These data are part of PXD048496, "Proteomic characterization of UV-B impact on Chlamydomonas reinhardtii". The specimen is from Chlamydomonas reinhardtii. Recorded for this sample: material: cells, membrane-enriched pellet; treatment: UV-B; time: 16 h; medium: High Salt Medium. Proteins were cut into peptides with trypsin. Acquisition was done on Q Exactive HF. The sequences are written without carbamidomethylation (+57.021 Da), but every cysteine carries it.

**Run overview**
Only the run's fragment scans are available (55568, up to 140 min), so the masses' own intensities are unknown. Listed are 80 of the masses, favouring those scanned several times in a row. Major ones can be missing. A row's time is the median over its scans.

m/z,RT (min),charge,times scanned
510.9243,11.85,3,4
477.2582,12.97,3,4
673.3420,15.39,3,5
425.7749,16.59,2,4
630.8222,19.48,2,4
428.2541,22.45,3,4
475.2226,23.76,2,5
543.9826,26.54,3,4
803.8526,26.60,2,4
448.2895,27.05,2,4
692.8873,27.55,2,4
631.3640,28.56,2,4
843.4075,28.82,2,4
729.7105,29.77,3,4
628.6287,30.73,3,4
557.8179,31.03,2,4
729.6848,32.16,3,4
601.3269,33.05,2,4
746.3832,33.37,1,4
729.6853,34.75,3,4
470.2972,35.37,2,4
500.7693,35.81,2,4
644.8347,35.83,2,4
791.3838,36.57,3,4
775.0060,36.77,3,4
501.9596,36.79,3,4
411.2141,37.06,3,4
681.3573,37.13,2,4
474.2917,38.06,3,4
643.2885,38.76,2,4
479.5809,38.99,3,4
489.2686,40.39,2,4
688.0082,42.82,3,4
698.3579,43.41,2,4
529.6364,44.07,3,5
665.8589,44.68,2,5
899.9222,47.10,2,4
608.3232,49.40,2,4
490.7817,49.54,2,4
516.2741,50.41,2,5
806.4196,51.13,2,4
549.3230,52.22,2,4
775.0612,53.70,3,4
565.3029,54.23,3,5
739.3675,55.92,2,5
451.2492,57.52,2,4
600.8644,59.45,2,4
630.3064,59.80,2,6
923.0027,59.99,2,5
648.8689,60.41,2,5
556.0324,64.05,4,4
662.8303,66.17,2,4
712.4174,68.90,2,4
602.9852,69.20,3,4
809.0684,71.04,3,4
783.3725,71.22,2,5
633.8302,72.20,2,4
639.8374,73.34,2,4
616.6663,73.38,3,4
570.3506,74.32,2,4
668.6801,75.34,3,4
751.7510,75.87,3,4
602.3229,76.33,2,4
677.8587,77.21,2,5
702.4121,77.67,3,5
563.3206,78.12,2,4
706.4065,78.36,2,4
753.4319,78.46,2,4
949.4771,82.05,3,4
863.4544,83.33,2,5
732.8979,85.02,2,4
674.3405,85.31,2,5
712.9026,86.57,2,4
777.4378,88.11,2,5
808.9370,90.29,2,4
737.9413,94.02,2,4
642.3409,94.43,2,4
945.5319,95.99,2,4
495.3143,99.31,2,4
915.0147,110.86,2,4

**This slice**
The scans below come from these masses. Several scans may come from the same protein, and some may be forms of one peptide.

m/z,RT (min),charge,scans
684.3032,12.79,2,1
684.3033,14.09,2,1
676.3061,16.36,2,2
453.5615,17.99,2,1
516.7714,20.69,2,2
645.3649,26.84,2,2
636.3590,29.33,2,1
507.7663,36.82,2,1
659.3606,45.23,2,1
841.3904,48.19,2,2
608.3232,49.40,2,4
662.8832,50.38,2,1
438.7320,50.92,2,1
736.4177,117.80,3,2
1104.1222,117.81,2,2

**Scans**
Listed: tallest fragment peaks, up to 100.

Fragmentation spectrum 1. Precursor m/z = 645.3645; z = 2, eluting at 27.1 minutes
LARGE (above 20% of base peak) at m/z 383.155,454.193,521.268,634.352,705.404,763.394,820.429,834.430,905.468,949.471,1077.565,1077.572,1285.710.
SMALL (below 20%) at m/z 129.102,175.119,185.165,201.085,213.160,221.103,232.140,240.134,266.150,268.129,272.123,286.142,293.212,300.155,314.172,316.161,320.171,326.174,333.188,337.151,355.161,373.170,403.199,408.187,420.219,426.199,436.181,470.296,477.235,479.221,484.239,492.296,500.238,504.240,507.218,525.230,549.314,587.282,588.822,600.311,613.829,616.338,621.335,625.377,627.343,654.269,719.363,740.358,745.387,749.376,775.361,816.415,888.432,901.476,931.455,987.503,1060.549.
Annotation: 175.119 is y1, 492.296 is y4, 549.314 is y5, 705.404 is y7, 820.429 is y8, 949.471 is y9, 1077.572 is y10, 588.822 is y11++, 213.160 is b2, 470.296 is b4, 931.455 is y9-H2O, 1060.549 is y10-NH3, 185.165 is a2, 272.123 is internal-DGV, 355.161 is internal-KED-H2O, 373.170 is internal-KED
Candidates, best first:
1. IVKEDGVGGLFR | 99%

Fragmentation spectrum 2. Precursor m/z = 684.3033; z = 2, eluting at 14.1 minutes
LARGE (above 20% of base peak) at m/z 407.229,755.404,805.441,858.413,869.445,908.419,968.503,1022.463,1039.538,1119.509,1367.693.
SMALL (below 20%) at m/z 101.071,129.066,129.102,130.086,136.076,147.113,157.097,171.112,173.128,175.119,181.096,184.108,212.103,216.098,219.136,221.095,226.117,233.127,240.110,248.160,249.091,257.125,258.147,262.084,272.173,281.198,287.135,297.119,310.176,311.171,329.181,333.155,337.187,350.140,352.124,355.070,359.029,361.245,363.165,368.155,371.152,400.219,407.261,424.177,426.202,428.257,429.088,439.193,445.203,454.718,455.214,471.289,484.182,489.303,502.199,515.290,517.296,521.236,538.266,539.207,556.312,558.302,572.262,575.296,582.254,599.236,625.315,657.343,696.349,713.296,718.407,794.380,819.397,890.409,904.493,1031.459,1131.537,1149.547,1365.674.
Annotation: 147.113 is y1, 310.176 is y2, 407.229 is y3, 538.266 is y4, 908.419 is y8, 454.718 is y8++, 1022.463 is y9, 1119.509 is y10, 249.091 is b2, 129.102 is y1-H2O, 130.086 is y1-NH3, 890.409 is y8-H2O, 221.095 is a2, 502.199 is internal-PDGTM, 582.254 is internal-PNPDGT, 136.076 is immonium Y
Candidates, best first:
1. M[+15.9949]TPNPDGTMPYK | 99%
Likely also present: LSQAYSTQQLTK, charge 2, m/z 684.36; its peaks: 248.160 is y2, 329.181 is b3, 361.245 is y3, 400.219 is b4, 489.303 is y4, 718.407 is y6, 805.441 is y7, 968.503 is y8, 1039.538 is y9

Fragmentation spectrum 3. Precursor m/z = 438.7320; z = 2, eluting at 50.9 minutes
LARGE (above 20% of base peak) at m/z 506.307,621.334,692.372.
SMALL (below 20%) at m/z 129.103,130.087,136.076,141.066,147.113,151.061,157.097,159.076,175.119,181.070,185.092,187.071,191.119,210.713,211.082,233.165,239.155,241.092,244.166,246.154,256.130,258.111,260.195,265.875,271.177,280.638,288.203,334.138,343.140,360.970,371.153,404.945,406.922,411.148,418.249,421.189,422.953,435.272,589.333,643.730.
Annotation: 175.119 is y1, 288.203 is y2, 435.272 is y3, 506.307 is y4, 621.334 is y5, 692.372 is y6, 185.092 is b2, 256.130 is b3, 371.153 is b4, 271.177 is y2-NH3, 418.249 is y3-NH3, 157.097 is a2, 159.076 is internal-AD-CO, 187.071 is internal-AD, 258.111 is internal-ADA, 334.138 is internal-DAF
Candidates, best first:
1. [+27.9949]-GVADAFIR | 85%

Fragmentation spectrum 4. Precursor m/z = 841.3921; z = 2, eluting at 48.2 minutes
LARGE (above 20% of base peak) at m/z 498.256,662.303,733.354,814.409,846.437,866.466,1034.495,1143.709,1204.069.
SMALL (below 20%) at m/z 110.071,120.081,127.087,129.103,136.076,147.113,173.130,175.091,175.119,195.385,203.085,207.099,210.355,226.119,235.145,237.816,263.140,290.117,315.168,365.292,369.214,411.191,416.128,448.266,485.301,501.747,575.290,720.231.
Annotation: 147.113 is y1, 575.290 is y5, 662.303 is y6, 733.354 is y7, 846.437 is y8, 1034.495 is y10, 203.085 is b2, 290.117 is b3, 129.103 is y1-H2O, 175.091 is a2, 315.168 is internal-SLN
Candidates, best first:
1. AMSLNMGMLASNDQAK | 99%

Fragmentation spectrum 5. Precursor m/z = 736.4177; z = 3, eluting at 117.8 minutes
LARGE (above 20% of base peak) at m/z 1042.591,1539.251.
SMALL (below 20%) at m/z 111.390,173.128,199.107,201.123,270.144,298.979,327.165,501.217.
Annotation: 1042.591 is y10, 199.107 is b2, 270.144 is b3, 327.165 is b4, 173.128 is internal-LS-CO, 201.123 is internal-LS
Candidates, best first:
1. [+27.9949]-AVAGLSAGGIGALVGSPADLTLIR | 40%

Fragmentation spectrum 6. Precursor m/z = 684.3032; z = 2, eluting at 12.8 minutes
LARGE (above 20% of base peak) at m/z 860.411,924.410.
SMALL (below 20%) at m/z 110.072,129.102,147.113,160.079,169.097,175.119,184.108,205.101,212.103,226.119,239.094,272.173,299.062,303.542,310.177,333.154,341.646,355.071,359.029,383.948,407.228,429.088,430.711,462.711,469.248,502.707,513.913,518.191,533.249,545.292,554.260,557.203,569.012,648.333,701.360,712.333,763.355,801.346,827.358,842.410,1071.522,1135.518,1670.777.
Same precursor as scan 2. A modification may sit on another residue here, which would move the fragments between the two sites. Shared peaks include scan 2's y1, y2 and y3.
Annotation: 147.113 is y1, 310.177 is y2, 407.228 is y3, 554.260 is y4, 712.333 is y6, 827.358 is y7, 924.410 is y8, 462.711 is y8++, 1135.518 is y10, 129.102 is y1-H2O, 648.333 is y6-CH4SO, 860.411 is y8-CH4SO, 430.711 is y8-CH4SO++, 205.101 is a2, 518.191 is internal-PDGTM[+15.9949]
Candidates, best first:
1. MTPNPDGTM[+15.9949]PYK | 99%

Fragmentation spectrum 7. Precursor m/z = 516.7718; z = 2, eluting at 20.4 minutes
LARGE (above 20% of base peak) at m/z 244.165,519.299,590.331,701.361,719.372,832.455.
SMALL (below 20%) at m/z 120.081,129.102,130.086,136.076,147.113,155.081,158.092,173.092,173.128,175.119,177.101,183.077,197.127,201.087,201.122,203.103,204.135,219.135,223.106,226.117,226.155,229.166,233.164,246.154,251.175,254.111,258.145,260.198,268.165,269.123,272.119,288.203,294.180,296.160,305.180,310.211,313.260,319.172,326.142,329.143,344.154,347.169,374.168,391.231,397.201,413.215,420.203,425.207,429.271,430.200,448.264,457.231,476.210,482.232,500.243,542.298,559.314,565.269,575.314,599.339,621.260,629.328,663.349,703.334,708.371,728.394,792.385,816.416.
Annotation: 147.113 is y1, 244.165 is y2, 391.231 is y3, 590.331 is y6, 719.372 is y7, 832.455 is y8, 201.087 is b2, 129.102 is y1-H2O, 130.086 is y1-NH3, 226.155 is y2-H2O, 701.361 is y7-H2O, 183.077 is b2-H2O, 296.160 is b3-H2O, 425.207 is b4-H2O, 173.092 is a2, 329.143 is internal-EAAG, 347.169 is internal-AAGF, 120.081 is immonium F
Candidates, best first:
1. EAIEAAGFPK | 99%

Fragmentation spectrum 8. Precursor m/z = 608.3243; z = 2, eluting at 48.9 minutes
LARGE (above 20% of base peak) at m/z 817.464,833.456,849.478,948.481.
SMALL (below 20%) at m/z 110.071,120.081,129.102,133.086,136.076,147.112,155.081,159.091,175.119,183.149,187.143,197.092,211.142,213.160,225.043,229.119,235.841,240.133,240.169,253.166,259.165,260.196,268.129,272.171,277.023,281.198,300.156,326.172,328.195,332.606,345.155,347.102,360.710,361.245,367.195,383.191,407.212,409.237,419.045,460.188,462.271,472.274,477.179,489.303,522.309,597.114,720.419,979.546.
Annotation: 147.112 is y1, 260.196 is y2, 361.245 is y3, 489.303 is y4, 833.456 is y7, 948.481 is y8, 155.081 is b2, 383.191 is b4, 129.102 is y1-H2O, 472.274 is y4-NH3, 240.169 is a3, 183.149 is internal-PI-CO, 211.142 is internal-PI, 229.119 is internal-ID, 326.172 is internal-PID, 347.102 is internal-DCA, 460.188 is internal-IDCA
Candidates, best first:
1. GPIDCALQTLK | 99%

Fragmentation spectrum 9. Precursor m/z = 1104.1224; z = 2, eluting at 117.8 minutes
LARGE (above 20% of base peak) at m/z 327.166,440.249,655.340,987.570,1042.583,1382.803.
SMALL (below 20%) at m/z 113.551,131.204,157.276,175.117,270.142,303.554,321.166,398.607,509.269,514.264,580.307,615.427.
Annotation: 175.117 is y1, 615.427 is y5, 1042.583 is y10, 1382.803 is y14, 270.142 is b3, 327.166 is b4, 440.249 is b5, 655.340 is b8, 509.269 is b6-H2O, 580.307 is b7-H2O
Candidates, best first:
1. [+27.9949]-AVAGLSAGGIGALVGSPADLTLIR | 40%

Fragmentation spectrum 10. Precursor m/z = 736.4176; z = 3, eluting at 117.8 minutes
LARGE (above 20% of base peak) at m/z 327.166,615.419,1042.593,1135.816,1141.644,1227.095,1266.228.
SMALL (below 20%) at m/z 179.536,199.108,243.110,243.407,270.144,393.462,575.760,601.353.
Annotation: 615.419 is y5, 1042.593 is y10, 1141.644 is y11, 199.108 is b2, 270.144 is b3, 327.166 is b4
Candidates, best first:
1. [+27.9949]-AVAGLSAGGIGALVGSPADLTLIR | 40%

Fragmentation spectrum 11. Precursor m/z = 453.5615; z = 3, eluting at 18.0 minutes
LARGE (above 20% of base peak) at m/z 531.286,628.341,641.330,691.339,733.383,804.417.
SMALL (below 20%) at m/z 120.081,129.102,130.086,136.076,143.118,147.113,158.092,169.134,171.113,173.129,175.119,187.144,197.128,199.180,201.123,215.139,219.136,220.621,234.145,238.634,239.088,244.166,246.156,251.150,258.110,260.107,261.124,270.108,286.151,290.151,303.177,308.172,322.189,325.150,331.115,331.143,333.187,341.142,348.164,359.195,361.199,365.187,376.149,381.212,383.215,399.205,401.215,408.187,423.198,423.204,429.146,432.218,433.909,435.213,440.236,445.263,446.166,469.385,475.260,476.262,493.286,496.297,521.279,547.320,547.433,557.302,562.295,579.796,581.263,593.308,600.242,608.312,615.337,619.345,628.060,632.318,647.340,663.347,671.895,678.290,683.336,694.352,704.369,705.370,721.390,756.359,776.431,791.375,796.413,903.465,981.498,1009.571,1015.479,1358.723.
Annotation: 175.119 is y1, 303.177 is y2, 432.218 is y3, 531.286 is y4, 628.341 is y5, 260.107 is b2, 331.143 is b3, 446.166 is b4, 158.092 is y1-NH3, 286.151 is y2-NH3, 429.146 is b4-NH3, 600.242 is b6-H2O, 258.110 is internal-ADA
Candidates, best first:
1. MQADATLPVEQR | 99%

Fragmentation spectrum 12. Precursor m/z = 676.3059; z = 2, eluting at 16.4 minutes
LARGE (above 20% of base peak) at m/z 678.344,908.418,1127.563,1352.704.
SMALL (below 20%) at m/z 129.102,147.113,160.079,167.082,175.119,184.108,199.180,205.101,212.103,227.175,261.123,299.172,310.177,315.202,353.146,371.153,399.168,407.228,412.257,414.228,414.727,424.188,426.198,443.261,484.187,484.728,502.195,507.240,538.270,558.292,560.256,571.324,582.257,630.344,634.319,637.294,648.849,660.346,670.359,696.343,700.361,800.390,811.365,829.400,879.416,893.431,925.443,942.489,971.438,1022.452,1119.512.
Relative to scan 6, the neutral mass is about 15.99 Da lighter. Shared peaks include that scan's y1, y2 and y3. Shifted by that mass: that scan's y4 to 538.270, y6 to 696.343, y7 to 811.365, y8 to 908.418, y10 to 1119.512.
Annotation: 147.113 is y1, 310.177 is y2, 407.228 is y3, 538.270 is y4, 696.343 is y6, 811.365 is y7, 908.418 is y8, 1022.452 is y9, 1119.512 is y10, 560.256 is y10++, 129.102 is y1-H2O, 205.101 is a2, 184.108 is internal-PN-CO, 212.103 is internal-PN, 261.123 is internal-PY, 371.153 is internal-PDGT, 502.195 is internal-PDGTM
Candidates, best first:
1. MTPNPDGTMPYK | 99%

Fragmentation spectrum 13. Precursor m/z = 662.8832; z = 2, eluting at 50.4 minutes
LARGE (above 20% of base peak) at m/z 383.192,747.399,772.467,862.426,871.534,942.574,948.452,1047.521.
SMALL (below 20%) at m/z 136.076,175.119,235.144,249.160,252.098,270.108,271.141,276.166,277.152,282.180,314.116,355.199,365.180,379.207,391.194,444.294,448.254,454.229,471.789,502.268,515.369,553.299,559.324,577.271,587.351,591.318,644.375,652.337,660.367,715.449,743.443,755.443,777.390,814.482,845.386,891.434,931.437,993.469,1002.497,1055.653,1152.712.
Annotation: 515.369 is y4, 715.449 is y6, 772.467 is y7, 871.534 is y8, 942.574 is y9, 471.789 is y9++, 1055.653 is y10, 1152.712 is y11, 270.108 is b3, 383.192 is b4, 454.229 is b5, 553.299 is b6, 755.443 is y7-NH3, 252.098 is b3-H2O, 365.180 is b4-H2O, 355.199 is a4, 282.180 is internal-PLA
Candidates, best first:
1. [+27.9949]-GSPLAVGAEIVRK | 75%
2. GS[+27.9949]PLAVGAEIVRK | 5%
Same sequence; the site is what is uncertain.

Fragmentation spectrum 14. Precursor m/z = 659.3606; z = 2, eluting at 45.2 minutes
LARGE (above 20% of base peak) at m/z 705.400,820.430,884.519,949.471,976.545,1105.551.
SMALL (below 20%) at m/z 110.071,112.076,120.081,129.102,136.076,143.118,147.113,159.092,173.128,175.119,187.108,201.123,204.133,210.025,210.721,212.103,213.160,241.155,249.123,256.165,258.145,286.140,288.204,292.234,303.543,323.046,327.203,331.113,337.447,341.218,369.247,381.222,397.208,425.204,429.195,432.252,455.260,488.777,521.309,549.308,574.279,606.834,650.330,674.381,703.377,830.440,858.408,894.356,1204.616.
Against scan 1, this peptide measures about 27.99 Da heavier. Recurring here: scan 1's b2, y1, y5, y7, y8 and y9. Moved by the same mass: scan 1's y10 to 1105.551.
Annotation: 175.119 is y1, 549.308 is y5, 705.400 is y7, 820.430 is y8, 949.471 is y9, 1105.551 is y10, 1204.616 is y11, 213.160 is b2, 369.247 is b3, 256.165 is internal-VK[+27.9949], 258.145 is internal-K[+27.9949]E-CO, 286.140 is internal-K[+27.9949]E, 327.203 is internal-VGGL, 120.081 is immonium F
Candidates, best first:
1. IVK[+27.9949]EDGVGGLFR | 80%
2. [+27.9949]-IVKEDGVGGLFR | 10%
Same sequence; the site is what is uncertain.

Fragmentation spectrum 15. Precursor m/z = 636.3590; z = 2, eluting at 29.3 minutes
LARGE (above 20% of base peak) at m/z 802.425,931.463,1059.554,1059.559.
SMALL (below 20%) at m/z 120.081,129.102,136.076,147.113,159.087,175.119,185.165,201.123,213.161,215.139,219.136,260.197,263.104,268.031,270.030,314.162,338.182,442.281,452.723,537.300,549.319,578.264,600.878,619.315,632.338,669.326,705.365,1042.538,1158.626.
Compared with scan 1, this peptide measures about 18.01 Da lighter. The peaks in common include scan 1's b2, y1 and y5. Shifted by that mass: scan 1's y8 to 802.425, y9 to 931.463, y10 to 1059.559.
Annotation: 175.119 is y1, 549.319 is y5, 802.425 is y8, 931.463 is y9, 1059.559 is y10, 1158.626 is y11, 213.161 is b2, 1042.538 is y10-NH3, 185.165 is a2, 120.081 is immonium F
Candidates, best first:
1. IVKED[-18.0106]GVGGLFR | 85%

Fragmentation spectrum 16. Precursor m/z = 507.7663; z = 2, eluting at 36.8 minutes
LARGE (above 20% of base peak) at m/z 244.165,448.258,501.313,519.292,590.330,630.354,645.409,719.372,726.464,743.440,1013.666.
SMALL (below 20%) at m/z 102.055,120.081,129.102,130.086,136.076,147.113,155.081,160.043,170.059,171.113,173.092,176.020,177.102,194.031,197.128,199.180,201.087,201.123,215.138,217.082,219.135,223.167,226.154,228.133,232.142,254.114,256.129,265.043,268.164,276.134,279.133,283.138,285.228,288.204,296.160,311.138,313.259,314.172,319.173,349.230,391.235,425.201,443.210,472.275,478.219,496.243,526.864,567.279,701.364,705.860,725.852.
Relative to scan 7, this peptide measures about 18.01 Da lighter. The peaks in common include scan 7's b2, y1, y2, y3 and y6. Shifted by that mass: scan 7's y7 to 701.364.
Annotation: 147.113 is y1, 244.165 is y2, 391.235 is y3, 448.258 is y4, 519.292 is y5, 590.330 is y6, 701.364 is y7, 201.087 is b2, 314.172 is b3, 425.201 is b4, 496.243 is b5, 567.279 is b6, 129.102 is y1-H2O, 130.086 is y1-NH3, 226.154 is y2-H2O, 296.160 is b3-H2O, 102.055 is a1, 173.092 is a2, 254.114 is internal-E[-18.0106]AA, 276.134 is internal-AGF, 311.138 is internal-E[-18.0106]AAG, 120.081 is immonium F
Candidates, best first:
1. EAIE[-18.0106]AAGFPK | 50%
2. E[-18.0106]AIEAAGFPK | 30%
Same sequence; the site is what is uncertain.

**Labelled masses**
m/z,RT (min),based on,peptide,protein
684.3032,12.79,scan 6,MTPNPDGTM[+15.9949]PYK,Mitochondrial substrate carrier protein (A0A2K3CVN0)
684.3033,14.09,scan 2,M[+15.9949]TPNPDGTMPYK,Mitochondrial substrate carrier protein (A0A2K3CVN0)
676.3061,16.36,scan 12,MTPNPDGTMPYK,Mitochondrial substrate carrier protein (A0A2K3CVN0)
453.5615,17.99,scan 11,MQADATLPVEQR,Mitochondrial substrate carrier protein (A0A2K3CVN0)
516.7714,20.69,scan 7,EAIEAAGFPK,Mitochondrial substrate carrier protein (A0A2K3CVN0)
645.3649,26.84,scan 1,IVKEDGVGGLFR,Mitochondrial substrate carrier protein (A0A2K3CVN0)
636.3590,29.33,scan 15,IVKED[-18.0106]GVGGLFR,Mitochondrial substrate carrier protein (A0A2K3CVN0)
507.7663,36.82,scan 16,EAIE[-18.0106]AAGFPK (uncertain),"Mitochondrial substrate carrier protein (A0A2K3CVN0), if the peptide is right"
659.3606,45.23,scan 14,IVK[+27.9949]EDGVGGLFR (site uncertain),Mitochondrial substrate carrier protein (A0A2K3CVN0)
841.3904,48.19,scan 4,AMSLNMGMLASNDQAK,Mitochondrial substrate carrier protein (A0A2K3CVN0)
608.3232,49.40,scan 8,GPIDCALQTLK,Mitochondrial substrate carrier protein (A0A2K3CVN0)
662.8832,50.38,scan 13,[+27.9949]-GSPLAVGAEIVRK (site uncertain),Mitochondrial substrate carrier protein (A0A2K3CVN0)
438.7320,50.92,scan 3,[+27.9949]-GVADAFIR,Mitochondrial substrate carrier protein (A0A2K3CVN0)
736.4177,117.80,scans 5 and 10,[+27.9949]-AVAGLSAGGIGALVGSPADLTLIR (only a guess),"Mitochondrial substrate carrier protein (A0A2K3CVN0), if the peptide is right"
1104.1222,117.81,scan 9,[+27.9949]-AVAGLSAGGIGALVGSPADLTLIR (only a guess),"Mitochondrial substrate carrier protein (A0A2K3CVN0), if the peptide is right"

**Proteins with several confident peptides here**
- Scans 1, 2, 3, 4, 6, 7, 8, 11, 12, 13, 14 and 15: 8 peptides of Mitochondrial substrate carrier protein (CHLRE_16g672650v5, A0A2K3CVN0). These scans cover residues 23-35, 109-120, 125-144, 153-178 and 212-234 of its 275 residues. Scans 5, 9, 10 and 16 may belong here too.